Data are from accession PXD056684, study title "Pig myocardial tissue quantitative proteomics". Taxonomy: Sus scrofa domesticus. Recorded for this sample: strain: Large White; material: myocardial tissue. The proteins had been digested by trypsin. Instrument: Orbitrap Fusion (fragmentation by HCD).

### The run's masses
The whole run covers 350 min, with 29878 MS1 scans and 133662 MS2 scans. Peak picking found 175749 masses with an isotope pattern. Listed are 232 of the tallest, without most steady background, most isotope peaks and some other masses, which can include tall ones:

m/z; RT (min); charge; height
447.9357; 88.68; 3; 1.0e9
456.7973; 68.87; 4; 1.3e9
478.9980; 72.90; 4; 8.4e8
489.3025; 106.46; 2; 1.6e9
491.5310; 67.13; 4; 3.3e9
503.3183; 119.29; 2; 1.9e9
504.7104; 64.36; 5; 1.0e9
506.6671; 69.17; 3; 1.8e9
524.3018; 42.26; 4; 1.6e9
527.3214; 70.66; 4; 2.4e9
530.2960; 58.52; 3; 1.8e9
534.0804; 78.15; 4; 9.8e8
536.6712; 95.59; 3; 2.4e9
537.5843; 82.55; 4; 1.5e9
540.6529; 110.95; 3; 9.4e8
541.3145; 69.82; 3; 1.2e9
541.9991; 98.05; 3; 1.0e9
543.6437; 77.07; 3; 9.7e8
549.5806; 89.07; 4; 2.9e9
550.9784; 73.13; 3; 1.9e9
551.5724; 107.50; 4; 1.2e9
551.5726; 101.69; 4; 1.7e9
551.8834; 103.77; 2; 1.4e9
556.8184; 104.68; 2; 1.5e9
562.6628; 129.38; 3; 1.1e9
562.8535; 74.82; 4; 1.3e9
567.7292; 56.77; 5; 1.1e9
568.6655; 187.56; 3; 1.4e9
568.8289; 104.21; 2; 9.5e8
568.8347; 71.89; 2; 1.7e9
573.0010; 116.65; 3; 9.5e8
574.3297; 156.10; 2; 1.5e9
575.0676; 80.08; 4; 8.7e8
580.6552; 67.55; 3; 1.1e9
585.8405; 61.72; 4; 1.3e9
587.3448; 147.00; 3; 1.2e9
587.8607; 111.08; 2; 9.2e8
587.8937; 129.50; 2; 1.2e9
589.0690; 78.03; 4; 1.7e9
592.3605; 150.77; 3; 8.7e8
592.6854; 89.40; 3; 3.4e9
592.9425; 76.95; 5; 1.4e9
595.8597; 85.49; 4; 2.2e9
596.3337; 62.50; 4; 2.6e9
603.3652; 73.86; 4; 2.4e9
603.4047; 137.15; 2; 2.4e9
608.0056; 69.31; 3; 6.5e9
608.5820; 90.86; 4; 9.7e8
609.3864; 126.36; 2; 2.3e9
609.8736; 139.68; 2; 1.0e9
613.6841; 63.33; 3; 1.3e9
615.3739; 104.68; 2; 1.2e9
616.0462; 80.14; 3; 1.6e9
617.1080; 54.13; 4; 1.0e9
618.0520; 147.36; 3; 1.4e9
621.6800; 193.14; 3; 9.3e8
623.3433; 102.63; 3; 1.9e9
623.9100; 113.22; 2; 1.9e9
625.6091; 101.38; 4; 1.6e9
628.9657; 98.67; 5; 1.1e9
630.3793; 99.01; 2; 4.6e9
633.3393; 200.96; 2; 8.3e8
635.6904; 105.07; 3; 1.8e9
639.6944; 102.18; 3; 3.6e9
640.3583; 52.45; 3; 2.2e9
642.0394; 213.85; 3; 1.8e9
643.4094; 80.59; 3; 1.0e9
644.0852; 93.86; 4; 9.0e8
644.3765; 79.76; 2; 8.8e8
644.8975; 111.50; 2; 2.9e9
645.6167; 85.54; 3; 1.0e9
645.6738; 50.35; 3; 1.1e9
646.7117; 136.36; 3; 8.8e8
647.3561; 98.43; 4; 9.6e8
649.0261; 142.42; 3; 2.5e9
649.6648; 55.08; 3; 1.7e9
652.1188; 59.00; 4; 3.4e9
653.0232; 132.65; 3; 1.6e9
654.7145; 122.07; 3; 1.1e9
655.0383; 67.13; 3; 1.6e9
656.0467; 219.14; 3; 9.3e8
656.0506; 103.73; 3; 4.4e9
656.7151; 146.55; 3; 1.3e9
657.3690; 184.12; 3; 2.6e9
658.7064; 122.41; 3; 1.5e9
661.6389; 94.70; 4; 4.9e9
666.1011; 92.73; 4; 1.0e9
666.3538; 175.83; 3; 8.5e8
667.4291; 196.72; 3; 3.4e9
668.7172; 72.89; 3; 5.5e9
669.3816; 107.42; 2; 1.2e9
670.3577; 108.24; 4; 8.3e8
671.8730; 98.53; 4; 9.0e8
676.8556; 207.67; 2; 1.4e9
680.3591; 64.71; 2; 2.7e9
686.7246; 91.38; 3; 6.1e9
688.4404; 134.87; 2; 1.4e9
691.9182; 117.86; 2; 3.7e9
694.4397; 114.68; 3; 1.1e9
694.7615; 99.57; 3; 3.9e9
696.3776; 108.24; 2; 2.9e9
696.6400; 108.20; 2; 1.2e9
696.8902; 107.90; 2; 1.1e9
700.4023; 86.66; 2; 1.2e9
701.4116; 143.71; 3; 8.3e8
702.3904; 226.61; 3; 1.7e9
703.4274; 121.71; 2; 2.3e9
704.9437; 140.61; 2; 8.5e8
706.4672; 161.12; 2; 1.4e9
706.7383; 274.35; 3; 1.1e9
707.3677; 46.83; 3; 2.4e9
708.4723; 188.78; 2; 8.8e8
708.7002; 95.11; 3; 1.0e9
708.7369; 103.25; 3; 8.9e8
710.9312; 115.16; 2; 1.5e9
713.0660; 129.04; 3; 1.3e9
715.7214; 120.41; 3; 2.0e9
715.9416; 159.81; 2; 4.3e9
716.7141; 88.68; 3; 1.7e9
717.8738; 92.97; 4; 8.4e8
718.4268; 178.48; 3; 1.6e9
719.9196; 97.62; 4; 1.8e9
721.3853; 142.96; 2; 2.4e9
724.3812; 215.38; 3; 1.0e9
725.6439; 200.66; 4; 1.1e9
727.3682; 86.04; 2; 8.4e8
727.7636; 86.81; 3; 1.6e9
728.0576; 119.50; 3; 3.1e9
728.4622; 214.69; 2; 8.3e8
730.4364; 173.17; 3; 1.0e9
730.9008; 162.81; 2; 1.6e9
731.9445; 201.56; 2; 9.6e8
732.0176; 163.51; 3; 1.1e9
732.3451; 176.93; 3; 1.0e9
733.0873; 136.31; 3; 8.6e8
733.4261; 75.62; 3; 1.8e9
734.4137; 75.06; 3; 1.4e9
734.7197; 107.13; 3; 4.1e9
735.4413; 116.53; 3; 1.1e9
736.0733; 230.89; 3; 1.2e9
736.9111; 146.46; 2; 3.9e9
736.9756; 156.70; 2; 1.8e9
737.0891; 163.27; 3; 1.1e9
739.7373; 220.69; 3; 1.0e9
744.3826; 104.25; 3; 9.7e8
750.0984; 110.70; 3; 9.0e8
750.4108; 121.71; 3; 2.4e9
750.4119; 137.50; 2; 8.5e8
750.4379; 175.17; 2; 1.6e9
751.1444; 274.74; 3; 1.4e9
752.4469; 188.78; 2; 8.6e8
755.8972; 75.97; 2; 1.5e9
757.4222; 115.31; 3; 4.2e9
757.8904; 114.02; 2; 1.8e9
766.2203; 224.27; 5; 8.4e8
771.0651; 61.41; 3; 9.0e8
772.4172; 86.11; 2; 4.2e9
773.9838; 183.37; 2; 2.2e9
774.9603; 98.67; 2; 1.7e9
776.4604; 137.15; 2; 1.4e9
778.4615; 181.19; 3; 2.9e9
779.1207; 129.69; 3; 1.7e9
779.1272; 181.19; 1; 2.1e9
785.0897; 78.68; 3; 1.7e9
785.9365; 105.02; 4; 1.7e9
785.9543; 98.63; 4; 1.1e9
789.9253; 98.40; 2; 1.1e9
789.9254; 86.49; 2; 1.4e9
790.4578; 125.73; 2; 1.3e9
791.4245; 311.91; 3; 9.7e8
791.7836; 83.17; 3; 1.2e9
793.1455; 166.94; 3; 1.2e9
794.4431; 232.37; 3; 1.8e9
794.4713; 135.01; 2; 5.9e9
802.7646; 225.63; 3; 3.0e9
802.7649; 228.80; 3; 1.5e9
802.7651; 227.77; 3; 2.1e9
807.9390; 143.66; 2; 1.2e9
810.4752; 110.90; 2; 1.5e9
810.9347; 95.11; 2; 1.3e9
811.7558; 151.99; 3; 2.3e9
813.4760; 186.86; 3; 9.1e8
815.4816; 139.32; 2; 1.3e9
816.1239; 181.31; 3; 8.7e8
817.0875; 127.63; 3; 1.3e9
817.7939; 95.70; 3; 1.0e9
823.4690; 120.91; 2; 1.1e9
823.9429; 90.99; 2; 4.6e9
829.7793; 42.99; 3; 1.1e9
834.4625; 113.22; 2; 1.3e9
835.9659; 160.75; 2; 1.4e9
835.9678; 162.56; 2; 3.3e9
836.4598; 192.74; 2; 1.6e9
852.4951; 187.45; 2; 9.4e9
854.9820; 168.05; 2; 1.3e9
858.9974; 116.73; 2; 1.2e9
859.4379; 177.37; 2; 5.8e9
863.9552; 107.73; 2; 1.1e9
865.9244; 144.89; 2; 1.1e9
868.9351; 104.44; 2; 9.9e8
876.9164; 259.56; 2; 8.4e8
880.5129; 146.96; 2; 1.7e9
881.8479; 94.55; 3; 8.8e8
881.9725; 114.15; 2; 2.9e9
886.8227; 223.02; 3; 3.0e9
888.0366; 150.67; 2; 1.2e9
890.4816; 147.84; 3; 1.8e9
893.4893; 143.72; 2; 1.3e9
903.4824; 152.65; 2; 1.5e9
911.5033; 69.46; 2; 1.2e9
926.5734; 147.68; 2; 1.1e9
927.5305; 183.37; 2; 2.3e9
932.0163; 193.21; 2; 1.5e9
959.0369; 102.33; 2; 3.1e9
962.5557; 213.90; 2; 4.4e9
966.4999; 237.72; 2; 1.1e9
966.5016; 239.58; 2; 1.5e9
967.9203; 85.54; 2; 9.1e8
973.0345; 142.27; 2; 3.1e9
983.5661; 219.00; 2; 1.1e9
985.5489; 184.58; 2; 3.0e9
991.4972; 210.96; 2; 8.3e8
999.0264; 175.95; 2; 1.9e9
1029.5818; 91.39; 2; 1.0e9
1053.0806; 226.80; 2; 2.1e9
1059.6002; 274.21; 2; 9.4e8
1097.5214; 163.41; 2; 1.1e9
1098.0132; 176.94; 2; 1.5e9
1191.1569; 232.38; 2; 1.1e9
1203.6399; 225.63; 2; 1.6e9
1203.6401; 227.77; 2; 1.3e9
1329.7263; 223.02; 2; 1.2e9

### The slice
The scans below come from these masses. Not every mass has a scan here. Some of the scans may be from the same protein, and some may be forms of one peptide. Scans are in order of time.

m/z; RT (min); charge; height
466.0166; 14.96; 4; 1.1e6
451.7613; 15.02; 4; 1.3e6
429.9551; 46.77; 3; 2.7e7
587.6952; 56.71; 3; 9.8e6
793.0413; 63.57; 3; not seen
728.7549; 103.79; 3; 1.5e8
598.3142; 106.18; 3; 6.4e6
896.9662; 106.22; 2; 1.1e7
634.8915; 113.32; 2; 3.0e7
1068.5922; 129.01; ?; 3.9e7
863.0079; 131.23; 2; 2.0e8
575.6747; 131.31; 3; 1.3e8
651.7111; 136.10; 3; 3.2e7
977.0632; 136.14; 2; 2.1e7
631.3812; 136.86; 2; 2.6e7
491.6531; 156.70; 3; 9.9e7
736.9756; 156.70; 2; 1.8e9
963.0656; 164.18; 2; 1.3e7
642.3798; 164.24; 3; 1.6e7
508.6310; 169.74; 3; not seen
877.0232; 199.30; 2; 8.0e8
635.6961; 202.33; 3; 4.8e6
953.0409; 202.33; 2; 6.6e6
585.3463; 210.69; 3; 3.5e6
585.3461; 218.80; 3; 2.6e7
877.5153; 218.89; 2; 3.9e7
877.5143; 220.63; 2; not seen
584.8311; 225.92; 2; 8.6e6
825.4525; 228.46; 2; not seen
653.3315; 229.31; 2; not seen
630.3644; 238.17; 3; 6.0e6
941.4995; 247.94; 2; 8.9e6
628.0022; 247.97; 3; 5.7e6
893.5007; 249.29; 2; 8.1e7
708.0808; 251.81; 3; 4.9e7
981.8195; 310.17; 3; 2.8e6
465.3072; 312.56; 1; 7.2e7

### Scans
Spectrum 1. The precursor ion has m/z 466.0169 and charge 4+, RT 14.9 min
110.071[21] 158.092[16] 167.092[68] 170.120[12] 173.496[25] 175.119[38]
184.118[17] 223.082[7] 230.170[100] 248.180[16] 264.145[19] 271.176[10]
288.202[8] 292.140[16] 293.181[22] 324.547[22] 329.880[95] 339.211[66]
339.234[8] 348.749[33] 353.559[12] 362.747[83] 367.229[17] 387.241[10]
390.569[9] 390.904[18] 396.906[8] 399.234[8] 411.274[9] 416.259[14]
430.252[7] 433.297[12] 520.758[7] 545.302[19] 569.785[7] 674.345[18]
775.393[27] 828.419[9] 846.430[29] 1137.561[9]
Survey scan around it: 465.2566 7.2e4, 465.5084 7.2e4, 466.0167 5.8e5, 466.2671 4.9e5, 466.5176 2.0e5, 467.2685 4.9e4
Top hit: (+229.16)-HK(+229.16)PH(+57.02)ATEEQLR (confidence 90%)
Protein: Albumin (ALB, P08835)
Fragment annotation:
* 175.119 = y1 +R
* 288.202 = y2 +L
* 416.259 = y3 +Q
* 545.302 = y4 +E
* 674.345 = y5 +E
* 775.393 = y6 +T
* 846.430 = y7 +A
* 520.758 = y8++ +H(+57.02)
* 1137.561 = y9 +P
* 367.229 = b1 +(+229.16)-H
* 184.118 = b1++
* 362.747 = b2++ +K(+229.16)
* 411.274 = b3++ +P
* 339.211 = b4+++ +H(+57.02)
* 158.092 = y1-NH3
* 271.176 = y2-NH3
* 399.234 = y3-NH3
* 828.419 = y7-H2O
* 339.234 = a1
* 264.145 = int PH(+57.02)-CO
* 292.140 = int PH(+57.02)
* 110.071 = H immonium
* 230.170 = whole tag

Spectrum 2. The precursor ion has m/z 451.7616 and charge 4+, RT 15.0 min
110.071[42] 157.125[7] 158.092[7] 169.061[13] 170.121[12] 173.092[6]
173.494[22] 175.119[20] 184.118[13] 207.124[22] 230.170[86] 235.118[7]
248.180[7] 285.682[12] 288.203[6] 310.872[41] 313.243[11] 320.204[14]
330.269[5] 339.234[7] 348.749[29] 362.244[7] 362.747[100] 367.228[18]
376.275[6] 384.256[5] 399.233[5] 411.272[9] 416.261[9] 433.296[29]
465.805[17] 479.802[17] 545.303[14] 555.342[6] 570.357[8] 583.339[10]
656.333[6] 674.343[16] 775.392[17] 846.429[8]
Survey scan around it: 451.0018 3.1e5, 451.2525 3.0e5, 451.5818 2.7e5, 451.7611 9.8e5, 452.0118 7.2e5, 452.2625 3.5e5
Compared with scan 1, this peptide measures about 57.02 Da lighter. The peaks in common include scan 1's b3++, y1, y2, y3, y4, y5, y6 and y7. Moved by the same mass, divided by the ion's charge: scan 1's b4+++ to 320.204.
Top hit: (+229.16)-HK(+229.16)PHATEEQLR (confidence 99%)
Protein: Albumin (ALB, P08835)
Fragment annotation:
* 175.119 = y1 +R
* 288.203 = y2 +L
* 416.261 = y3 +Q
* 545.303 = y4 +E
* 674.343 = y5 +E
* 775.392 = y6 +T
* 846.429 = y7 +A
* 367.228 = b1 +(+229.16)-H
* 184.118 = b1++
* 362.747 = b2++ +K(+229.16)
* 411.272 = b3++ +P
* 479.802 = b4++ +H
* 320.204 = b4+++
* 158.092 = y1-NH3
* 399.233 = y3-NH3
* 656.333 = y5-H2O
* 339.234 = a1
* 173.092 = int AT
* 207.124 = int PH-CO
* 235.118 = int PH
* 110.071 = H immonium
* 230.170 = whole tag

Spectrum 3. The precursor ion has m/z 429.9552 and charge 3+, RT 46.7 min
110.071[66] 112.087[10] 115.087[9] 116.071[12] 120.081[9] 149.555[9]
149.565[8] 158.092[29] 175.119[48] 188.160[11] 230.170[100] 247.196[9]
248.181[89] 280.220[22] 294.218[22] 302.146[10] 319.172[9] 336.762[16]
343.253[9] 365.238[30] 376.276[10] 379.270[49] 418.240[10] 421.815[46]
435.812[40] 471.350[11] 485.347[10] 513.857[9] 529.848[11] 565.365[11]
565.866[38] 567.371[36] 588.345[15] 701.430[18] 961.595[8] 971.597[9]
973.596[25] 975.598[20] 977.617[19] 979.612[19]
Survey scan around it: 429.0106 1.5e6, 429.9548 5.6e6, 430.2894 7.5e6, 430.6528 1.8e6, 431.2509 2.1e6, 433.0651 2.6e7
Top hit: (+229.16)-K(+229.16)LGLVGSR (confidence 99%)
Protein: Albumin (ALB, P08835)
Fragment annotation:
* 175.119 = y1 +R
* 319.172 = y3 +GS
* 418.240 = y4 +V
* 588.345 = y6 +GL
* 701.430 = y7 +L
* 294.218 = b1++ +(+229.16)-K(+229.16)
* 379.270 = b3++ +LG
* 435.812 = b4++ +L
* 485.347 = b5++ +V
* 513.857 = b6++ +G
* 158.092 = y1-NH3
* 302.146 = y3-NH3
* 112.087 = R-NH3 immonium
* 230.170 = whole tag

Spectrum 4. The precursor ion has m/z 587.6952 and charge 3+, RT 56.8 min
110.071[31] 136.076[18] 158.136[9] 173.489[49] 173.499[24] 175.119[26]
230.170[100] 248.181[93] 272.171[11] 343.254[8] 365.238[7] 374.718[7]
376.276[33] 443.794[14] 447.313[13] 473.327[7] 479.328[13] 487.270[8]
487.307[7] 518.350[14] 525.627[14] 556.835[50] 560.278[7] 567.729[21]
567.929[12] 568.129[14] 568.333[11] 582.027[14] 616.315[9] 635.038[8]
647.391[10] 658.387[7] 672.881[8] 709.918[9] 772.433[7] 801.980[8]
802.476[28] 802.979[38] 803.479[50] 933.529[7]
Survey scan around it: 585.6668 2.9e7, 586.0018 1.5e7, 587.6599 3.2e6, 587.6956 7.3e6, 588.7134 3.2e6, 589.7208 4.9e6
Top hit: (+229.16)-IK(+229.16)EGVEEAAK(+229.16) (confidence 90%)
Protein: Mitochondrial import inner membrane translocase subunit TIM44 (A0A8D1D820)
Fragment annotation:
* 376.276 = y1 +K(+229.16)
* 447.313 = y2 +A
* 518.350 = y3 +A
* 647.391 = y4 +E
* 709.918 = y9++
* 343.254 = b1 +(+229.16)-I
* 443.794 = b4++ +K(+229.16)EG
* 230.170 = whole tag

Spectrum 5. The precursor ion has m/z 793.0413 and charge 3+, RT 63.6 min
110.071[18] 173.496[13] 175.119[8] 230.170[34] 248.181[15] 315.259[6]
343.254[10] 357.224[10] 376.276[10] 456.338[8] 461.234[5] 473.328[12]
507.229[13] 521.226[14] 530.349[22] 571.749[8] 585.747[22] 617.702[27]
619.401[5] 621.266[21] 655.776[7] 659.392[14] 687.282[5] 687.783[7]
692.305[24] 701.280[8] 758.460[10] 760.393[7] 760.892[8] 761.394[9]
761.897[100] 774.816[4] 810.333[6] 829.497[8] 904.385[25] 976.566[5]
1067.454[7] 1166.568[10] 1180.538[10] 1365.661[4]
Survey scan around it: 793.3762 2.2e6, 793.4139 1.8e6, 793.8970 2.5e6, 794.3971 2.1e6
Top hit: (+229.16)-C(+57.02)C(+57.02)AAPDHEAC(+57.02)FAVEGPK(+229.16) (confidence 99%)
Protein: Albumin (ALB, P08835)
Fragment annotation:
* 376.276 = y1 +K(+229.16)
* 473.328 = y2 +P
* 530.349 = y3 +G
* 659.392 = y4 +E
* 758.460 = y5 +V
* 829.497 = y6 +A
* 976.566 = y7 +F
* 621.266 = b3 +(+229.16)-C(+57.02)C(+57.02)A
* 692.305 = b4 +A
* 904.385 = b6 +PD
* 521.226 = b7++ +H
* 585.747 = b8++ +E
* 701.280 = b10++ +AC(+57.02)
* 774.816 = b11++ +F
* 810.333 = b12++ +A
* 110.071 = H immonium
* 230.170 = whole tag

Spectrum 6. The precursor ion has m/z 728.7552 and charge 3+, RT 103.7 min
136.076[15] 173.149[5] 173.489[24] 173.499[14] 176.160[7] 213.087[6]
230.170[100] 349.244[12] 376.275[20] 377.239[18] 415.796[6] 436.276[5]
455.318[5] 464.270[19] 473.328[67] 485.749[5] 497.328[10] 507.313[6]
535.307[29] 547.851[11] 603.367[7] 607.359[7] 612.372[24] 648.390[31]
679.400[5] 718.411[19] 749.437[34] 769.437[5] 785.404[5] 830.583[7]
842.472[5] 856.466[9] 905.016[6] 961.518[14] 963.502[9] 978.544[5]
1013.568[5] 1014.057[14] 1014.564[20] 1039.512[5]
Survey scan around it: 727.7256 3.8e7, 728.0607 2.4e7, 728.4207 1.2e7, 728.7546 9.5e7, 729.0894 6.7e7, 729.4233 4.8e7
Top hit: (+229.16)-FSALTPDETYK(+229.16)PK(+229.16) (confidence 99%)
Protein: Albumin (ALB, P08835)
Fragment annotation:
* 376.275 = y1 +K(+229.16)
* 473.328 = y2 +P
* 830.583 = y3 +K(+229.16)
* 415.796 = y3++
* 497.328 = y4++ +Y
* 547.851 = y5++ +T
* 612.372 = y6++ +E
* 718.411 = y8++ +PD
* 377.239 = b1 +(+229.16)-F
* 464.270 = b2 +S
* 535.307 = b3 +A
* 648.390 = b4 +L
* 749.437 = b5 +T
* 961.518 = b7 +PD
* 856.466 = b11++
* 455.318 = y2-H2O
* 603.367 = y6-H2O++
* 349.244 = a1
* 436.276 = a2
* 507.313 = a3
* 213.087 = int PD
* 963.502 = int PDETYK(+229.16)
* 136.076 = Y immonium
* 230.170 = whole tag

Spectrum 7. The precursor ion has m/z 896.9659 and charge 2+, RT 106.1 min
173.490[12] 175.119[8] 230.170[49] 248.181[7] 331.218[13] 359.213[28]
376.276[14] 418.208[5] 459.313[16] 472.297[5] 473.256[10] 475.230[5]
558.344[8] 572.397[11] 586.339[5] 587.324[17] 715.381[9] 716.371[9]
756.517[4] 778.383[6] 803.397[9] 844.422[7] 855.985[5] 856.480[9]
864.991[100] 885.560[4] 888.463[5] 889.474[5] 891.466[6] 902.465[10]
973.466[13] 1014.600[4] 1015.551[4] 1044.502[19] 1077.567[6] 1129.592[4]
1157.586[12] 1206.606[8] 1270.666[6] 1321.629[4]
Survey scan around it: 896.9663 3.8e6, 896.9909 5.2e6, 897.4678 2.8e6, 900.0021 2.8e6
Top hit: (+229.16)-EIDESVLGQTGPYR (confidence 99%)
Protein: Mitochondrial import inner membrane translocase subunit TIM44 (A0A8D1D820)
Fragment annotation:
* 175.119 = y1 +R
* 778.383 = y7
* 891.466 = y8 +L
* 1077.567 = y10 +SV
* 1206.606 = y11 +E
* 1321.629 = y12 +D
* 359.213 = b1 +(+229.16)-E
* 472.297 = b2 +I
* 587.324 = b3 +D
* 716.371 = b4 +E
* 803.397 = b5 +S
* 902.465 = b6 +V
* 1015.551 = b7 +L
* 418.208 = y3-NH3
* 475.230 = y4-NH3
* 331.218 = a1
* 230.170 = whole tag
Likely also present: (+229.16)-ENLEEEAIIM(+15.99)K(+229.16) (2+, m/z 896.99): y1 376.276, b2 473.256, b3 586.339, b4 715.381, b5 844.422, b6 973.466, b7 1044.502, b8 1157.586, b9 1270.666

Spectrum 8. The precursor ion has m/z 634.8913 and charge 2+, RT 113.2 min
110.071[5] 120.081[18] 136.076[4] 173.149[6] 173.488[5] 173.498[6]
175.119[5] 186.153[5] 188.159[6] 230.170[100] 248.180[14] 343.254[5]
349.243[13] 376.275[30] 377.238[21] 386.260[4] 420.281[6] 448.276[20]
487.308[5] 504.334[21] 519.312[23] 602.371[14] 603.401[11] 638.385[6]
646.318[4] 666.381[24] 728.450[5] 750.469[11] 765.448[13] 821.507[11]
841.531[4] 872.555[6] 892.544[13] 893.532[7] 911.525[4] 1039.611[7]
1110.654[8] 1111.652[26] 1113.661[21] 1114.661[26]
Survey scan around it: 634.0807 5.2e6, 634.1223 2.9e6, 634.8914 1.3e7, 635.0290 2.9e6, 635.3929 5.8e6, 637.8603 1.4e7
Top hit: (+229.16)-FAAFVQK(+229.16) (confidence 99%)
Protein: Albumin (ALB, P08835)
Fragment annotation:
* 376.275 = y1 +K(+229.16)
* 504.334 = y2 +Q
* 603.401 = y3 +V
* 750.469 = y4 +F
* 821.507 = y5 +A
* 892.544 = y6 +A
* 377.238 = b1 +(+229.16)-F
* 448.276 = b2 +A
* 519.312 = b3 +A
* 666.381 = b4 +F
* 765.448 = b5 +V
* 487.308 = y2-NH3
* 349.243 = a1
* 420.281 = a2
* 638.385 = a4
* 120.081 = F immonium
* 230.170 = whole tag

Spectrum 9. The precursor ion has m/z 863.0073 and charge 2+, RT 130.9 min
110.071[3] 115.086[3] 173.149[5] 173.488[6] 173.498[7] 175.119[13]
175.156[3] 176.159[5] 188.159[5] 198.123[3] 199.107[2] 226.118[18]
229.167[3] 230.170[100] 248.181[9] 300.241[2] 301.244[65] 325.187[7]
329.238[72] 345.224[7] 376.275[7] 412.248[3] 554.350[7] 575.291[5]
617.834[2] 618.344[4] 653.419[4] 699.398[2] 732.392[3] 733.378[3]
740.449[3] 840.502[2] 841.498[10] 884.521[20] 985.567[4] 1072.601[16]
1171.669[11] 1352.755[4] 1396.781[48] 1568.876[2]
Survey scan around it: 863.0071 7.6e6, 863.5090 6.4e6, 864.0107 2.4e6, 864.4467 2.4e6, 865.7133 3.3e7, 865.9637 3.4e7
Top hit: (+229.16)-VPQVSTPTLVEVAR (confidence 99%)
Protein: Albumin (ALB, P08835)
Fragment annotation:
* 175.119 = y1 +R
* 345.224 = y3 +VA
* 884.521 = y8
* 985.567 = y9 +T
* 1072.601 = y10 +S
* 1171.669 = y11 +V
* 1396.781 = y13 +PQ
* 329.238 = b1 +(+229.16)-V
* 554.350 = b3 +PQ
* 653.419 = b4 +V
* 740.449 = b5 +S
* 841.498 = b6 +T
* 301.244 = a1
* 198.123 = int PQ-CO
* 199.107 = int TP
* 226.118 = int PQ
* 325.187 = int PQV
* 230.170 = whole tag

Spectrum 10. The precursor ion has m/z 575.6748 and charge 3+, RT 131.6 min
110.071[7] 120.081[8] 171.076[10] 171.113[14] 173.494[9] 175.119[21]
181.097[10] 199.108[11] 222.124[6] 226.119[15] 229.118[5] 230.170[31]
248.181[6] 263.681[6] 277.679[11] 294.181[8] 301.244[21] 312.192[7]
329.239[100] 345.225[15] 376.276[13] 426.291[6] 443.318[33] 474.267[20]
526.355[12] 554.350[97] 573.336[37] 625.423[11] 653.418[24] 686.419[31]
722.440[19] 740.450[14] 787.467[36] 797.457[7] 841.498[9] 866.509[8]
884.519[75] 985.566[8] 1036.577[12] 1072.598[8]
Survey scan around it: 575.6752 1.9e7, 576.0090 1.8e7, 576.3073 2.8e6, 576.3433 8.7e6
Same neutral mass as scan 9, at another charge. The peaks in common include scan 9's b4, b5, b6, y1, y3, y8, y9 and y10.
Top hit: (+229.16)-VPQVSTPTLVEVAR (confidence 99%)
Protein: Albumin (ALB, P08835)
Fragment annotation:
* 175.119 = y1 +R
* 345.225 = y3 +VA
* 474.267 = y4 +E
* 573.336 = y5 +V
* 686.419 = y6 +L
* 787.467 = y7 +T
* 884.519 = y8 +P
* 985.566 = y9 +T
* 1072.598 = y10 +S
* 329.239 = b1 +(+229.16)-V
* 426.291 = b2 +P
* 554.350 = b3 +Q
* 653.418 = b4 +V
* 740.450 = b5 +S
* 841.498 = b6 +T
* 866.509 = y8-H2O
* 722.440 = b5-H2O
* 301.244 = a1
* 526.355 = a3
* 625.423 = a4
* 171.113 = int VA
* 181.097 = int TP-H2O
* 199.108 = int TP
* 226.119 = int PQ
* 229.118 = int VE
* 294.181 = int PTL-H2O
* 312.192 = int PTL
* 230.170 = whole tag

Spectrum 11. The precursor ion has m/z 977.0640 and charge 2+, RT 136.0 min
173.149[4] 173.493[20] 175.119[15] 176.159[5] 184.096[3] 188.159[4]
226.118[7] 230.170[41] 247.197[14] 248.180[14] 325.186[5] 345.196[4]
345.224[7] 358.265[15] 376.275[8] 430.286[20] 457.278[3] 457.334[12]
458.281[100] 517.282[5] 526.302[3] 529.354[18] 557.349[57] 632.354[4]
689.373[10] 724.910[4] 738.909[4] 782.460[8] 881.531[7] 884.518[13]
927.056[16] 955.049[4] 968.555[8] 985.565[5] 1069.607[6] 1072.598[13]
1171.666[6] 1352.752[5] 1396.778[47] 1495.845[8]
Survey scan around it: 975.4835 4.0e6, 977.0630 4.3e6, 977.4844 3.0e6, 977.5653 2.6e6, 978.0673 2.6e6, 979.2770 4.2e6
Compared with scan 10, the neutral mass is about 228.11 Da heavier. Shared peaks include scan 10's y1, y3, y8, y9 and y10. Moved by the same mass: that scan's b1 to 557.349 (b2 here), b3 to 782.460 (b4 here), b4 to 881.531 (b5 here), b5 to 968.555 (b6 here), b6 to 1069.607 (b7 here).
Top hit: (+229.16)-K(+100.02)VPQVSTPTLVEVAR (confidence 90%)
Protein: Albumin (ALB, P08835)
Fragment annotation:
* 175.119 = y1 +R
* 345.224 = y3 +VA
* 884.518 = y8
* 985.565 = y9 +T
* 1072.598 = y10 +S
* 1171.666 = y11 +V
* 1396.778 = y13 +PQ
* 1495.845 = y14 +V
* 458.281 = b1 +(+229.16)-K(+100.02)
* 557.349 = b2 +V
* 782.460 = b4 +PQ
* 881.531 = b5 +V
* 968.555 = b6 +S
* 1069.607 = b7 +T
* 526.302 = b7-H2O++
* 430.286 = a1
* 529.354 = a2
* 226.118 = int PQ
* 325.186 = int VPQ
* 230.170 = whole tag

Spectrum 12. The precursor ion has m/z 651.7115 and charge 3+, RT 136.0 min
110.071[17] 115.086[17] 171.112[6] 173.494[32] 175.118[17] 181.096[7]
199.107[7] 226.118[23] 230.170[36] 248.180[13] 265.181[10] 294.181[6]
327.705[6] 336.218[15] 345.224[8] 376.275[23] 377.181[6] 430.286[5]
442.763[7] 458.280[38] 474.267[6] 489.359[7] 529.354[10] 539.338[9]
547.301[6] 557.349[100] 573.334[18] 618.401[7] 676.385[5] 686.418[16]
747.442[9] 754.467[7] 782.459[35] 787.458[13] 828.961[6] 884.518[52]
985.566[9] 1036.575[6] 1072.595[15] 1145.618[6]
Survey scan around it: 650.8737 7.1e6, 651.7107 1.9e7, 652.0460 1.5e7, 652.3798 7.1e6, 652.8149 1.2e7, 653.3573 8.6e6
The same neutral mass as scan 11, in a different charge state and at about the same time. Recurring here: that scan's b1, b2, b4, y1, y3, y8, y9 and y10.
Top hit: (+229.16)-K(+100.02)VPQVSTPTLVEVAR (confidence 90%)
Protein: Albumin (ALB, P08835)
Fragment annotation:
* 175.118 = y1 +R
* 345.224 = y3 +VA
* 474.267 = y4 +E
* 573.334 = y5 +V
* 686.418 = y6 +L
* 787.458 = y7 +T
* 884.518 = y8 +P
* 442.763 = y8++
* 985.566 = y9 +T
* 1072.595 = y10 +S
* 458.280 = b1 +(+229.16)-K(+100.02)
* 557.349 = b2 +V
* 327.705 = b3++ +P
* 782.459 = b4 +Q
* 539.338 = b2-H2O
* 430.286 = a1
* 529.354 = a2
* 754.467 = a4
* 171.112 = int VA
* 181.096 = int TP-H2O
* 199.107 = int TP
* 226.118 = int PQ
* 230.170 = whole tag

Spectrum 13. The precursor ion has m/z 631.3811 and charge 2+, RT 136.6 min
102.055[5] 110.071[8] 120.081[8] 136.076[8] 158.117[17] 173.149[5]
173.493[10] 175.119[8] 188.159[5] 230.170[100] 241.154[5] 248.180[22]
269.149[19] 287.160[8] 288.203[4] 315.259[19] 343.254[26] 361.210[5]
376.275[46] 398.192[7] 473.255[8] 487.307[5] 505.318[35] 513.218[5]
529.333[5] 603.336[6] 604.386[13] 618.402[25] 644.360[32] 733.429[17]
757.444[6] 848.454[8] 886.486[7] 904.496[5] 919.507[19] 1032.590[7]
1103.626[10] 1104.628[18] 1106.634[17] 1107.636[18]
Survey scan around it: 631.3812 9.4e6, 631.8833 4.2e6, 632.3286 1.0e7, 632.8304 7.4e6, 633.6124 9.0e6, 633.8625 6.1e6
Top hit: unknown

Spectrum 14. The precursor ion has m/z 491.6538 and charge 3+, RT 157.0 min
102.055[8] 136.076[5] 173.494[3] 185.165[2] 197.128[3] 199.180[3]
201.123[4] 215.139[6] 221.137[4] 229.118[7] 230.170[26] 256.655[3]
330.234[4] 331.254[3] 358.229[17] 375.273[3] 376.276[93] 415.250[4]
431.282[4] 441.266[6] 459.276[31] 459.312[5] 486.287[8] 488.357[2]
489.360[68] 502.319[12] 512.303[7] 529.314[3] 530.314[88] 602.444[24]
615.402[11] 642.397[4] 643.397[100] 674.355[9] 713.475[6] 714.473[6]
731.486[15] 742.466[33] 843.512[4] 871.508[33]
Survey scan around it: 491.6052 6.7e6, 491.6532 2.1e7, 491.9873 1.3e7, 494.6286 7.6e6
Top hit: (+229.16)-QTALVELLK(+229.16) (confidence 99%)
Protein: Albumin (ALB, P08835)
Fragment annotation:
* 376.276 = y1 +K(+229.16)
* 489.360 = y2 +L
* 602.444 = y3 +L
* 731.486 = y4 +E
* 358.229 = b1 +(+229.16)-Q
* 459.276 = b2 +T
* 530.314 = b3 +A
* 643.397 = b4 +L
* 742.466 = b5 +V
* 871.508 = b6 +E
* 713.475 = y4-H2O
* 441.266 = b2-H2O
* 512.303 = b3-H2O
* 330.234 = a1
* 431.282 = a2
* 502.319 = a3
* 615.402 = a4
* 714.473 = a5
* 843.512 = a6
* 201.123 = int VE-CO
* 229.118 = int VE
* 102.055 = E immonium
* 230.170 = whole tag

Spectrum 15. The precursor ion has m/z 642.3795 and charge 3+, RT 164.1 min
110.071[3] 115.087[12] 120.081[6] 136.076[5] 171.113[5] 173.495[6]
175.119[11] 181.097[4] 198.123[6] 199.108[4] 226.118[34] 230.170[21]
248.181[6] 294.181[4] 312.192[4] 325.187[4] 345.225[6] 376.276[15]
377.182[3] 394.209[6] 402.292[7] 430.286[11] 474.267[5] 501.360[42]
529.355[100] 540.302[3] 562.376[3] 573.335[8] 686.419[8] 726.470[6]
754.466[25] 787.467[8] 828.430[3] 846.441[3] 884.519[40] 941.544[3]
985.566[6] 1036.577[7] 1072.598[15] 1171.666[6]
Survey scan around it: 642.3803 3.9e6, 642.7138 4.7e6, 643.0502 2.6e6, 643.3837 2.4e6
Compared with scan 12, this peptide measures about 28.00 Da lighter. Recurring here: scan 12's y3, y4, y5, y6, y7, y8, y9 and y10. Shifted by that mass: that scan's b1 to 430.286, b2 to 529.355, b4 to 754.466.
Top hit: (+229.16)-K(+72.02)VPQVSTPTLVEVAR (confidence 75%)
Protein: Albumin (ALB, P08835), if the peptide is right
Fragment annotation:
* 175.119 = y1 +R
* 345.225 = y3 +VA
* 474.267 = y4 +E
* 573.335 = y5 +V
* 686.419 = y6 +L
* 787.467 = y7 +T
* 884.519 = y8 +P
* 985.566 = y9 +T
* 1072.598 = y10 +S
* 1171.666 = y11 +V
* 430.286 = b1 +(+229.16)-K(+72.02)
* 529.355 = b2 +V
* 754.466 = b4 +PQ
* 402.292 = a1
* 501.360 = a2
* 726.470 = a4
* 171.113 = int VA
* 181.097 = int TP-H2O
* 198.123 = int PQ-CO
* 199.108 = int TP
* 226.118 = int PQ
* 294.181 = int PTL-H2O
* 312.192 = int PTL
* 325.187 = int VPQ
* 540.302 = int PTLVE
* 230.170 = whole tag

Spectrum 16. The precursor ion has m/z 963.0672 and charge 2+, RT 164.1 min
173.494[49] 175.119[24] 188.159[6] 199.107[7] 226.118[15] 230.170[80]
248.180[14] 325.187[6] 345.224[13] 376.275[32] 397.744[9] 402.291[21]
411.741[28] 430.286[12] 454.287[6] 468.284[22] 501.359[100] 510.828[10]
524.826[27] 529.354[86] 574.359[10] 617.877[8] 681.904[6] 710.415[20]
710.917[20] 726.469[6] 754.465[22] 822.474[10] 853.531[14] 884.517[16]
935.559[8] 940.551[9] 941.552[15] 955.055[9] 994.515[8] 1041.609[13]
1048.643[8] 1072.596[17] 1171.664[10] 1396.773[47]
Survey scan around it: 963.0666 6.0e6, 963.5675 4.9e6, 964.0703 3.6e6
Relative to scan 12, the neutral mass is about 27.99 Da lighter. The peaks in common include scan 12's y1, y3, y8 and y10. Moved by the same mass: scan 12's b1 to 430.286, b2 to 529.354, b4 to 754.465.
Top hit: (+229.16)-K(+72.02)VPQVSTPTLVEVAR (confidence 75%)
Protein: Albumin (ALB, P08835), if the peptide is right
Fragment annotation:
* 175.119 = y1 +R
* 345.224 = y3 +VA
* 884.517 = y8
* 1072.596 = y10 +ST
* 1171.664 = y11 +V
* 1396.773 = y13 +PQ
* 430.286 = b1 +(+229.16)-K(+72.02)
* 529.354 = b2 +V
* 754.465 = b4 +PQ
* 853.531 = b5 +V
* 1041.609 = b7 +ST
* 402.291 = a1
* 501.359 = a2
* 726.469 = a4
* 199.107 = int TP
* 226.118 = int PQ
* 325.187 = int VPQ
* 230.170 = whole tag

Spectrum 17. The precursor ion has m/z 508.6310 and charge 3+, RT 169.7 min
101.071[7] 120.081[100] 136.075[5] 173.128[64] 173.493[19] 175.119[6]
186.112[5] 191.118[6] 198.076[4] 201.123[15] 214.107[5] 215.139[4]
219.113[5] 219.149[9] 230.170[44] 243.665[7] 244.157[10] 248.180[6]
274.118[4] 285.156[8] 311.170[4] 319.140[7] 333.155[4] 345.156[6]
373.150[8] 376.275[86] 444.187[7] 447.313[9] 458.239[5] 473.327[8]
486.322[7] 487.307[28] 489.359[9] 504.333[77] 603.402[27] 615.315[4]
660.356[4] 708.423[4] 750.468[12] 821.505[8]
Compared with scan 8, the neutral mass is about 255.10 Da heavier. Recurring here: that scan's y1, y2, y3, y4 and y5.
Top hit: TVLGNFAAFVQK(+229.16) (confidence 99%)
Protein: Albumin (ALB, P08835)
Fragment annotation:
* 376.275 = y1 +K(+229.16)
* 504.333 = y2 +Q
* 603.402 = y3 +V
* 750.468 = y4 +F
* 821.505 = y5 +A
* 201.123 = b2 +TV
* 486.322 = y2-H2O
* 487.307 = y2-NH3
* 244.157 = y2-NH3++
* 615.315 = b6-NH3
* 173.128 = a2
* 191.118 = int FA-CO
* 219.113 = int FA
* 285.156 = int LGN
* 319.140 = int GNF
* 333.155 = int NFA
* 101.071 = Q immonium
* 120.081 = F immonium
* 230.170 = whole tag

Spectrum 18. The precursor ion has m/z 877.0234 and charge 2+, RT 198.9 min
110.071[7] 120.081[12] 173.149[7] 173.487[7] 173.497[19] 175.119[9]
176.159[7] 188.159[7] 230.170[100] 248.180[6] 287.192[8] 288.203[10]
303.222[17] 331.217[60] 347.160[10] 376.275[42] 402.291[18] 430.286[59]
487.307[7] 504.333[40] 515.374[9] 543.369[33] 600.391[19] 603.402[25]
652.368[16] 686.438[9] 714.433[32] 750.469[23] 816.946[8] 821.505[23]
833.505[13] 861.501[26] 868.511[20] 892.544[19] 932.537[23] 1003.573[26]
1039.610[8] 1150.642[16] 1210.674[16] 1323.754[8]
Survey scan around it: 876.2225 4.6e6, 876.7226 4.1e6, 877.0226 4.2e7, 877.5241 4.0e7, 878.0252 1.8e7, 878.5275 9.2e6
Compared with scan 17, the neutral mass is about 229.16 Da heavier. The peaks in common include scan 17's y1, y2, y3, y4 and y5. Moved by the same mass: scan 17's b2 to 430.286.
Top hit: (+229.16)-TVLGNFAAFVQK(+229.16) (confidence 99%)
Protein: Albumin (ALB, P08835)
Fragment annotation:
* 376.275 = y1 +K(+229.16)
* 504.333 = y2 +Q
* 603.402 = y3 +V
* 750.469 = y4 +F
* 821.505 = y5 +A
* 892.544 = y6 +A
* 1039.610 = y7 +F
* 1210.674 = y9 +GN
* 1323.754 = y10 +L
* 331.217 = b1 +(+229.16)-T
* 430.286 = b2 +V
* 543.369 = b3 +L
* 600.391 = b4 +G
* 714.433 = b5 +N
* 861.501 = b6 +F
* 932.537 = b7 +A
* 1003.573 = b8 +A
* 1150.642 = b9 +F
* 487.307 = y2-NH3
* 303.222 = a1
* 402.291 = a2
* 515.374 = a3
* 686.438 = a5
* 833.505 = a6
* 868.511 = precursor-NH3++
* 120.081 = F immonium
* 230.170 = whole tag

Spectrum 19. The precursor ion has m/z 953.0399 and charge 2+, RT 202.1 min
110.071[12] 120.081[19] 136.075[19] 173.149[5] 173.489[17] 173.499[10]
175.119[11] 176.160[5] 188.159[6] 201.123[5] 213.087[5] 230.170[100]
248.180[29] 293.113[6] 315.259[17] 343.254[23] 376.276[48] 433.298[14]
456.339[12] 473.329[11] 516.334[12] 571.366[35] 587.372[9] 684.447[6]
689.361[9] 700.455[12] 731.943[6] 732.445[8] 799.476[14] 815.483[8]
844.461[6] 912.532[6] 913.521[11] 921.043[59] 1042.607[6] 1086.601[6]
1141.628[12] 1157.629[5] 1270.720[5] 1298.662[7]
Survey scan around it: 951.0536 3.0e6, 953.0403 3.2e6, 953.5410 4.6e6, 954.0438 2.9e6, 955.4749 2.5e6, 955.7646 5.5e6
Top hit: (+229.16)-ILDIDNIDLAM(+15.99)GK(+229.16) (confidence 99%)
Protein: Mitochondrial import inner membrane translocase subunit TIM44 (A0A8D1D820)
Fragment annotation:
* 376.276 = y1 +K(+229.16)
* 433.298 = y2 +G
* 343.254 = b1 +(+229.16)-I
* 456.339 = b2 +L
* 571.366 = b3 +D
* 684.447 = b4 +I
* 799.476 = b5 +D
* 913.521 = b6 +N
* 1141.628 = b8 +ID
* 516.334 = y3-CH4SO
* 587.372 = y4-CH4SO
* 700.455 = y5-CH4SO
* 815.483 = y6-CH4SO
* 1042.607 = y8-CH4SO
* 1157.629 = y9-CH4SO
* 1270.720 = y10-CH4SO
* 315.259 = a1
* 921.043 = precursor-CH4SO++
* 230.170 = whole tag

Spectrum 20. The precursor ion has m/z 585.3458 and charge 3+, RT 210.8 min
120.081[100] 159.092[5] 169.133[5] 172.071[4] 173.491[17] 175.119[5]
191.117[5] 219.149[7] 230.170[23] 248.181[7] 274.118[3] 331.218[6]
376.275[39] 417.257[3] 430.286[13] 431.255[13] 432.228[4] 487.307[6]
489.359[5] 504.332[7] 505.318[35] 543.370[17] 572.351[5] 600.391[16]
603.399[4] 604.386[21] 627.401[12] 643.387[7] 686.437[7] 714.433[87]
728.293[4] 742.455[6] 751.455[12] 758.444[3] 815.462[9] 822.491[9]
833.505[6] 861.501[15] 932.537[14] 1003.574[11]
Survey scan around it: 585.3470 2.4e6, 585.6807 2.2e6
Compared with scan 18, the neutral mass is about 0.98 Da heavier. Shared peaks include that scan's b2, b3, b4, b5, b6, b7, b8 and y1. Moved by the same mass: scan 18's y2 to 505.318, y3 to 604.386, y4 to 751.455, y5 to 822.491.
Top hit: (+229.16)-TVLGNFAAFVQ(+0.98)K(+229.16) (confidence 99%)
Protein: Albumin (ALB, P08835)
Fragment annotation:
* 376.275 = y1 +K(+229.16)
* 505.318 = y2 +Q(+0.98)
* 604.386 = y3 +V
* 751.455 = y4 +F
* 822.491 = y5 +A
* 331.218 = b1 +(+229.16)-T
* 430.286 = b2 +V
* 543.370 = b3 +L
* 600.391 = b4 +G
* 714.433 = b5 +N
* 861.501 = b6 +F
* 932.537 = b7 +A
* 1003.574 = b8 +A
* 487.307 = y2-H2O
* 686.437 = a5
* 833.505 = a6
* 172.071 = int GN
* 120.081 = F immonium
* 230.170 = whole tag

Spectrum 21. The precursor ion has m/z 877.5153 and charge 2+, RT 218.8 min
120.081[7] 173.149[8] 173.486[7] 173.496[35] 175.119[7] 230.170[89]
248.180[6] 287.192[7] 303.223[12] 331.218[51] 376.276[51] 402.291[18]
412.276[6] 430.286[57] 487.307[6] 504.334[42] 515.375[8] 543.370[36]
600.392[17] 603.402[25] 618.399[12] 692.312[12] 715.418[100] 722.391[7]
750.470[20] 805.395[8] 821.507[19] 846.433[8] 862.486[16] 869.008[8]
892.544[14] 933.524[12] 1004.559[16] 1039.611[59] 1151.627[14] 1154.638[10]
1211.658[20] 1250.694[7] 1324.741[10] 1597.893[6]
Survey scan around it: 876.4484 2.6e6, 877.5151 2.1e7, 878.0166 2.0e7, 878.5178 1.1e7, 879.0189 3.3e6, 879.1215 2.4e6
Same neutral mass as scan 20, at another charge, but 8 min later. A modification may sit on another residue here, which would move the fragments between the two sites. Recurring here: scan 20's b1, b2, b3, b4 and y1.
Top hit: (+229.16)-TVLGN(+0.98)FAAFVQK(+229.16) (confidence 99%)
Protein: Albumin (ALB, P08835)
Fragment annotation:
* 376.276 = y1 +K(+229.16)
* 504.334 = y2 +Q
* 603.402 = y3 +V
* 750.470 = y4 +F
* 821.507 = y5 +A
* 892.544 = y6 +A
* 1039.611 = y7 +F
* 1154.638 = y8 +N(+0.98)
* 1211.658 = y9 +G
* 1324.741 = y10 +L
* 331.218 = b1 +(+229.16)-T
* 430.286 = b2 +V
* 543.370 = b3 +L
* 600.392 = b4 +G
* 715.418 = b5 +N(+0.98)
* 862.486 = b6 +F
* 933.524 = b7 +A
* 1004.559 = b8 +A
* 1151.627 = b9 +F
* 1250.694 = b10 +V
* 487.307 = y2-NH3
* 412.276 = b2-H2O
* 303.223 = a1
* 402.291 = a2
* 515.375 = a3
* 869.008 = precursor-NH3++
* 120.081 = F immonium
* 230.170 = whole tag

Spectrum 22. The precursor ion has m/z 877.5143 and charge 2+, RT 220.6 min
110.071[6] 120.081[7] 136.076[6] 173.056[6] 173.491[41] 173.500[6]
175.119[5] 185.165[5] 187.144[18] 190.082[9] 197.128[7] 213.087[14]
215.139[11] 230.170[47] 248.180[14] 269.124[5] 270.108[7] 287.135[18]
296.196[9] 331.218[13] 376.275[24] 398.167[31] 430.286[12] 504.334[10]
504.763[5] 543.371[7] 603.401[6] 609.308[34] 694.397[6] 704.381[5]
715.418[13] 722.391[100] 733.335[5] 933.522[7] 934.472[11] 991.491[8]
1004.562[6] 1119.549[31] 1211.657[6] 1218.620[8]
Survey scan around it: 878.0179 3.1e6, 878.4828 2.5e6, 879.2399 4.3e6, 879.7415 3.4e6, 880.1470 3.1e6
The same neutral mass as scan 20, in a different charge state, but 10 min later. A modification may sit on another residue here, which would move the fragments between the two sites. The peaks in common include scan 20's b1, b2, b3 and y1.
Top hit: (+229.16)-TVLGN(+0.98)FAAFVQK(+229.16) (confidence 98%)
Protein: Albumin (ALB, P08835)
Fragment annotation:
* 376.275 = y1 +K(+229.16)
* 504.334 = y2 +Q
* 603.401 = y3 +V
* 1211.657 = y9
* 331.218 = b1 +(+229.16)-T
* 430.286 = b2 +V
* 543.371 = b3 +L
* 715.418 = b5 +GN(+0.98)
* 933.522 = b7 +FA
* 1004.562 = b8 +A
* 120.081 = F immonium
* 230.170 = whole tag

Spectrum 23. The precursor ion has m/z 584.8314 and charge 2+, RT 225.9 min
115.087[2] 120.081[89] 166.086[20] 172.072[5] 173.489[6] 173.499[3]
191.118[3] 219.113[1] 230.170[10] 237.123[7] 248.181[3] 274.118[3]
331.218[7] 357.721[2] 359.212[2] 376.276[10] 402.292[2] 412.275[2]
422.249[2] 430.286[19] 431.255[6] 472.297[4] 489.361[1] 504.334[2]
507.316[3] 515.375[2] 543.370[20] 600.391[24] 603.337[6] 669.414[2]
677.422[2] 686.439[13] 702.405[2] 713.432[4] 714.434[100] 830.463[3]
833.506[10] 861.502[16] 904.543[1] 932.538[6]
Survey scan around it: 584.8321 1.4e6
Relative to scan 18, this peptide measures about 584.38 Da lighter. Shared peaks include that scan's b1, b2, b3, b4, b5, b6 and b7. Shifted by that mass: that scan's y4 to 166.086 (y1 here), y5 to 237.123 (y2 here).
Top hit: (+229.16)-TVLGNFAAF (confidence 99%)
Protein: Albumin (ALB, P08835)
Fragment annotation:
* 166.086 = y1 +F
* 237.123 = y2 +A
* 331.218 = b1 +(+229.16)-T
* 430.286 = b2 +V
* 543.370 = b3 +L
* 600.391 = b4 +G
* 714.434 = b5 +N
* 861.502 = b6 +F
* 932.538 = b7 +A
* 219.113 = y2-H2O
* 412.275 = b2-H2O
* 402.292 = a2
* 515.375 = a3
* 686.439 = a5
* 833.506 = a6
* 904.543 = a7
* 172.072 = int GN
* 120.081 = F immonium
* 230.170 = whole tag

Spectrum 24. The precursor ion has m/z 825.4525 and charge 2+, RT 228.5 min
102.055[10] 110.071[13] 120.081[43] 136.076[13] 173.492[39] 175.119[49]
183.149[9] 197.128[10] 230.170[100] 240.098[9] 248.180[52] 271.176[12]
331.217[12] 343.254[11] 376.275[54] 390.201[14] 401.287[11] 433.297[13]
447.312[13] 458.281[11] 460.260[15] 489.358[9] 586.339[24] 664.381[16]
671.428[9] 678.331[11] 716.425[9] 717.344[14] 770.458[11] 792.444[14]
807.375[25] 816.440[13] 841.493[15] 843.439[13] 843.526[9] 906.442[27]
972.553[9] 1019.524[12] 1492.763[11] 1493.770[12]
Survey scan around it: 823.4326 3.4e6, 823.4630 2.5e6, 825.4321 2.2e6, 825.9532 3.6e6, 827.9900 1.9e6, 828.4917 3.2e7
Top hit: (+229.16)-TEMSEVLTEILR (confidence 99%)
Protein: Mitochondrial import inner membrane translocase subunit TIM44 (A0A8D1D820)
Fragment annotation:
* 175.119 = y1 +R
* 401.287 = y3 +IL
* 843.526 = y7
* 331.217 = b1 +(+229.16)-T
* 460.260 = b2 +E
* 678.331 = b4 +MS
* 807.375 = b5 +E
* 906.442 = b6 +V
* 1019.524 = b7 +L
* 271.176 = y2-NH3
* 816.440 = precursor-H2O++
* 102.055 = E immonium
* 230.170 = whole tag

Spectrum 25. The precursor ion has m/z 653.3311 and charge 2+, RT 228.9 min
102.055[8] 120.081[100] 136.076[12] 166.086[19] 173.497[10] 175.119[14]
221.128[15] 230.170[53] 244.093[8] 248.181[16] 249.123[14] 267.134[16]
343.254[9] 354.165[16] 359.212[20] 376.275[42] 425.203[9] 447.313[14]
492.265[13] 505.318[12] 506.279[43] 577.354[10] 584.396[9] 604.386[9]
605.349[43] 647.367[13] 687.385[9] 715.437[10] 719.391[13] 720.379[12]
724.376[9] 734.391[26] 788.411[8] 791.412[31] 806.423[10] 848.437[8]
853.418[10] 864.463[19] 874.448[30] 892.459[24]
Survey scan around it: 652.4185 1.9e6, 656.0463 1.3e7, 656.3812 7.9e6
Top hit: (+229.16)-EFVEGTFTF (confidence 99%)
Protein: Albumin (ALB, P08835)
Fragment annotation:
* 166.086 = y1 +F
* 267.134 = y2 +T
* 359.212 = b1 +(+229.16)-E
* 506.279 = b2 +F
* 605.349 = b3 +V
* 734.391 = b4 +E
* 791.412 = b5 +G
* 892.459 = b6 +T
* 249.123 = y2-H2O
* 874.448 = b6-H2O
* 577.354 = a3
* 864.463 = a6
* 102.055 = E immonium
* 120.081 = F immonium
* 230.170 = whole tag

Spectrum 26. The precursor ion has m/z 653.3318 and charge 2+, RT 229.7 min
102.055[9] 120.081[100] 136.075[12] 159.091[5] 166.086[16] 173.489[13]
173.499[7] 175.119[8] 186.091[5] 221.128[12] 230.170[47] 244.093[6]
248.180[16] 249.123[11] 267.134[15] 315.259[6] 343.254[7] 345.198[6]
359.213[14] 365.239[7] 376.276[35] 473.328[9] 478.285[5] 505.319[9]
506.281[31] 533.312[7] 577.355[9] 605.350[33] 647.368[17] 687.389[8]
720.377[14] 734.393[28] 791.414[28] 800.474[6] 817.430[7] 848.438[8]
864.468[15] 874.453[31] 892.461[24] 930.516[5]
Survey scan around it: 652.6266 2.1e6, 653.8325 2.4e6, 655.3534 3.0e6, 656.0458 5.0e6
The same precursor as scan 25. The peaks in common include that scan's b1, b2, b3, b4, b5, b6, y1 and y2.
Top hit: (+229.16)-EFVEGTFTF (confidence 99%)
Protein: Albumin (ALB, P08835)
Fragment annotation:
* 166.086 = y1 +F
* 267.134 = y2 +T
* 359.213 = b1 +(+229.16)-E
* 506.281 = b2 +F
* 605.350 = b3 +V
* 734.393 = b4 +E
* 791.414 = b5 +G
* 892.461 = b6 +T
* 249.123 = y2-H2O
* 874.453 = b6-H2O
* 478.285 = a2
* 577.355 = a3
* 864.468 = a6
* 102.055 = E immonium
* 120.081 = F immonium
* 230.170 = whole tag

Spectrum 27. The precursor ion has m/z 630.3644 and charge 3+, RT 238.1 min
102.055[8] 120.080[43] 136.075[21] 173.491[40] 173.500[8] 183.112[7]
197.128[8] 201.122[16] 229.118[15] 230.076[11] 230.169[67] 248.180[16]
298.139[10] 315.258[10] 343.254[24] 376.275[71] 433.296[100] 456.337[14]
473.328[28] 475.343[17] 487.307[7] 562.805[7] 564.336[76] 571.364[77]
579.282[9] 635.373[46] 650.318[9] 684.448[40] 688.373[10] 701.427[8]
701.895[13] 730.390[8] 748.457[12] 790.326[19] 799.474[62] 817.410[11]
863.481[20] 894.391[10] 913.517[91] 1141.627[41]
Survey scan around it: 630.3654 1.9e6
Against scan 19, this peptide measures about 15.99 Da lighter. The peaks in common include that scan's b2, b3, b4, b5, b6, b8, y1 and y2.
Top hit: (+229.16)-ILDIDNIDLAMGK(+229.16) (confidence 99%)
Protein: Mitochondrial import inner membrane translocase subunit TIM44 (A0A8D1D820)
Fragment annotation:
* 376.275 = y1 +K(+229.16)
* 433.296 = y2 +G
* 564.336 = y3 +M
* 635.373 = y4 +A
* 748.457 = y5 +L
* 863.481 = y6 +D
* 343.254 = b1 +(+229.16)-I
* 456.337 = b2 +L
* 571.364 = b3 +D
* 684.448 = b4 +I
* 799.474 = b5 +D
* 913.517 = b6 +N
* 1141.627 = b8 +ID
* 315.258 = a1
* 201.122 = int LD-CO
* 229.118 = int LD
* 230.076 = int DN
* 230.169 = whole tag

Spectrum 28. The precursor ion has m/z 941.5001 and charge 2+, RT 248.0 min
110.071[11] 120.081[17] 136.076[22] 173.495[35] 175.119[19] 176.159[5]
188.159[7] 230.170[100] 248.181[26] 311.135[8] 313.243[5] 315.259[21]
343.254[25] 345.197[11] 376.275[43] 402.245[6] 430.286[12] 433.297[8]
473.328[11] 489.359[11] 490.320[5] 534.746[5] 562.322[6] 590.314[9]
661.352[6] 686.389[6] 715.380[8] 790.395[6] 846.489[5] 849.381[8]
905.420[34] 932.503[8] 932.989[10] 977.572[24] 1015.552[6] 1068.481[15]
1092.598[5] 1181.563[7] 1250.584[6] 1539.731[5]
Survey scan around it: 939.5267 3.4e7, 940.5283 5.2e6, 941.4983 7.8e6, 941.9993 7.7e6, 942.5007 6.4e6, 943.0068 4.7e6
Top hit: (+229.16)-LSC(+57.02)AEDYLSLVLNR (confidence 99%)
Protein: Albumin (ALB, P08835)
Fragment annotation:
* 175.119 = y1 +R
* 402.245 = y3 +LN
* 977.572 = y8
* 1092.598 = y9 +D
* 1539.731 = y13
* 343.254 = b1 +(+229.16)-L
* 430.286 = b2 +S
* 590.314 = b3 +C(+57.02)
* 661.352 = b4 +A
* 790.395 = b5 +E
* 905.420 = b6 +D
* 1068.481 = b7 +Y
* 1181.563 = b8 +L
* 1250.584 = b9-H2O
* 315.259 = a1
* 562.322 = a3
* 932.503 = precursor-H2O++
* 932.989 = precursor-NH3++
* 136.076 = Y immonium
* 230.170 = whole tag

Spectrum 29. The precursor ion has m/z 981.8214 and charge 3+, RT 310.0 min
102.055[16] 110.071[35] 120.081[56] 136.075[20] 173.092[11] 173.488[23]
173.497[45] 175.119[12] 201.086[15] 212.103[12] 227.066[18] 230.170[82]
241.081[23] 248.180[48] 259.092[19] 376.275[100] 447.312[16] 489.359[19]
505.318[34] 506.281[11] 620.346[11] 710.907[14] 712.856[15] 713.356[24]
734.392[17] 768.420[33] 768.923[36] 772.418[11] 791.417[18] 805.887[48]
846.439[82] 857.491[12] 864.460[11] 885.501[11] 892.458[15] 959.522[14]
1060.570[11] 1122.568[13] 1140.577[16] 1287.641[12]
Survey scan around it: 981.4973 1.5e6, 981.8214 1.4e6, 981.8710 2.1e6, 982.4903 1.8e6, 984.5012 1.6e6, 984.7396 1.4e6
Compared with scan 26, this peptide measures about 1637.79 Da heavier. Recurring here: scan 26's b2, b4, b5 and b6.
Top hit: (+229.16)-EFVEGTFTFHADLC(+57.02)TLPEDEK(+229.16) (confidence 99%)
Protein: Albumin (ALB, P08835)
Fragment annotation:
* 376.275 = y1 +K(+229.16)
* 505.318 = y2 +E
* 620.346 = y3 +D
* 846.439 = y5 +PE
* 959.522 = y6 +L
* 1060.570 = y7 +T
* 506.281 = b2 +(+229.16)-EF
* 734.392 = b4 +VE
* 791.417 = b5 +G
* 892.458 = b6 +T
* 1140.577 = b8 +FT
* 1287.641 = b9 +F
* 712.856 = b10++ +H
* 805.887 = b12++ +AD
* 1122.568 = b8-H2O
* 864.460 = a6
* 102.055 = E immonium
* 110.071 = H immonium
* 120.081 = F immonium
* 230.170 = whole tag
* 713.356 = b10++ isotope

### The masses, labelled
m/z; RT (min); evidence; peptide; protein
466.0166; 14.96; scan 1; (+229.16)-HK(+229.16)PH(+57.02)ATEEQLR; ALB
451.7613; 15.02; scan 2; (+229.16)-HK(+229.16)PHATEEQLR; ALB
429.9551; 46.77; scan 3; (+229.16)-K(+229.16)LGLVGSR; ALB
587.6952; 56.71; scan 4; (+229.16)-IK(+229.16)EGVEEAAK(+229.16); Mitochondrial import inner membrane translocase subunit TIM44 (A0A8D1D820)
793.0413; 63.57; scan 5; (+229.16)-C(+57.02)C(+57.02)AAPDHEAC(+57.02)FAVEGPK(+229.16); ALB
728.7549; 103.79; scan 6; (+229.16)-FSALTPDETYK(+229.16)PK(+229.16); ALB
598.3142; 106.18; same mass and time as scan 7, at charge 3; (+229.16)-EIDESVLGQTGPYR; Mitochondrial import inner membrane translocase subunit TIM44 (A0A8D1D820)
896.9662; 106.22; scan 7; (+229.16)-EIDESVLGQTGPYR; Mitochondrial import inner membrane translocase subunit TIM44 (A0A8D1D820)
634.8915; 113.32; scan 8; (+229.16)-FAAFVQK(+229.16); ALB
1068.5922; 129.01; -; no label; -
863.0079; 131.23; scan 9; (+229.16)-VPQVSTPTLVEVAR; ALB
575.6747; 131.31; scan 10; (+229.16)-VPQVSTPTLVEVAR; ALB
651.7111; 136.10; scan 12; (+229.16)-K(+100.02)VPQVSTPTLVEVAR; ALB
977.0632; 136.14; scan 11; (+229.16)-K(+100.02)VPQVSTPTLVEVAR; ALB
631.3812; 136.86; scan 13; no label; -
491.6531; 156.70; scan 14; (+229.16)-QTALVELLK(+229.16); ALB
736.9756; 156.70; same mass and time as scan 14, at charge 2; (+229.16)-QTALVELLK(+229.16); ALB
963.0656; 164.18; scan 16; (+229.16)-K(+72.02)VPQVSTPTLVEVAR (uncertain); ALB, if the peptide is right
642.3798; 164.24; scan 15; (+229.16)-K(+72.02)VPQVSTPTLVEVAR (uncertain); ALB, if the peptide is right
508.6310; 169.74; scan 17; TVLGNFAAFVQK(+229.16); ALB
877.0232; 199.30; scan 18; (+229.16)-TVLGNFAAFVQK(+229.16); ALB
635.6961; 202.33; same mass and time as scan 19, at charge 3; (+229.16)-ILDIDNIDLAM(+15.99)GK(+229.16); Mitochondrial import inner membrane translocase subunit TIM44 (A0A8D1D820)
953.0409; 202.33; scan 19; (+229.16)-ILDIDNIDLAM(+15.99)GK(+229.16); Mitochondrial import inner membrane translocase subunit TIM44 (A0A8D1D820)
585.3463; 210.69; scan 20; (+229.16)-TVLGNFAAFVQ(+0.98)K(+229.16); ALB
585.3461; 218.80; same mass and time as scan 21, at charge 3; (+229.16)-TVLGN(+0.98)FAAFVQK(+229.16); ALB
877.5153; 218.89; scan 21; (+229.16)-TVLGN(+0.98)FAAFVQK(+229.16); ALB
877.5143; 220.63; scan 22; (+229.16)-TVLGN(+0.98)FAAFVQK(+229.16); ALB
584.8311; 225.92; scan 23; (+229.16)-TVLGNFAAF; ALB
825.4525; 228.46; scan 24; (+229.16)-TEMSEVLTEILR; Mitochondrial import inner membrane translocase subunit TIM44 (A0A8D1D820)
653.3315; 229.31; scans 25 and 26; (+229.16)-EFVEGTFTF; ALB
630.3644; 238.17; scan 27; (+229.16)-ILDIDNIDLAMGK(+229.16); Mitochondrial import inner membrane translocase subunit TIM44 (A0A8D1D820)
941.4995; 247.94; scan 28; (+229.16)-LSC(+57.02)AEDYLSLVLNR; ALB
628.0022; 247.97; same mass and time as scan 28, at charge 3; (+229.16)-LSC(+57.02)AEDYLSLVLNR; ALB
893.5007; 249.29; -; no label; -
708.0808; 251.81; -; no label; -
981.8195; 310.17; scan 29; (+229.16)-EFVEGTFTFHADLC(+57.02)TLPEDEK(+229.16); ALB
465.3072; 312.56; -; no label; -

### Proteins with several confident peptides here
- Scans 1, 2, 3, 5, 6, 8, 9, 10, 11, 12, 14, 17, 18, 20, 21, 22, 23, 25, 26, 28 and 29: 13 peptides of Albumin (ALB, P08835). These scans cover residues 437-459, 469-482, 511-544 and 549-597 of its 607 residues. Scans 15 and 16 may belong here too.
- Scans 4, 7, 19, 24 and 27: 4 peptides of Mitochondrial import inner membrane translocase subunit TIM44 (A0A8D1D820). These scans cover residues 90-99, 134-147, 239-250 and 314-326 of its 397 residues.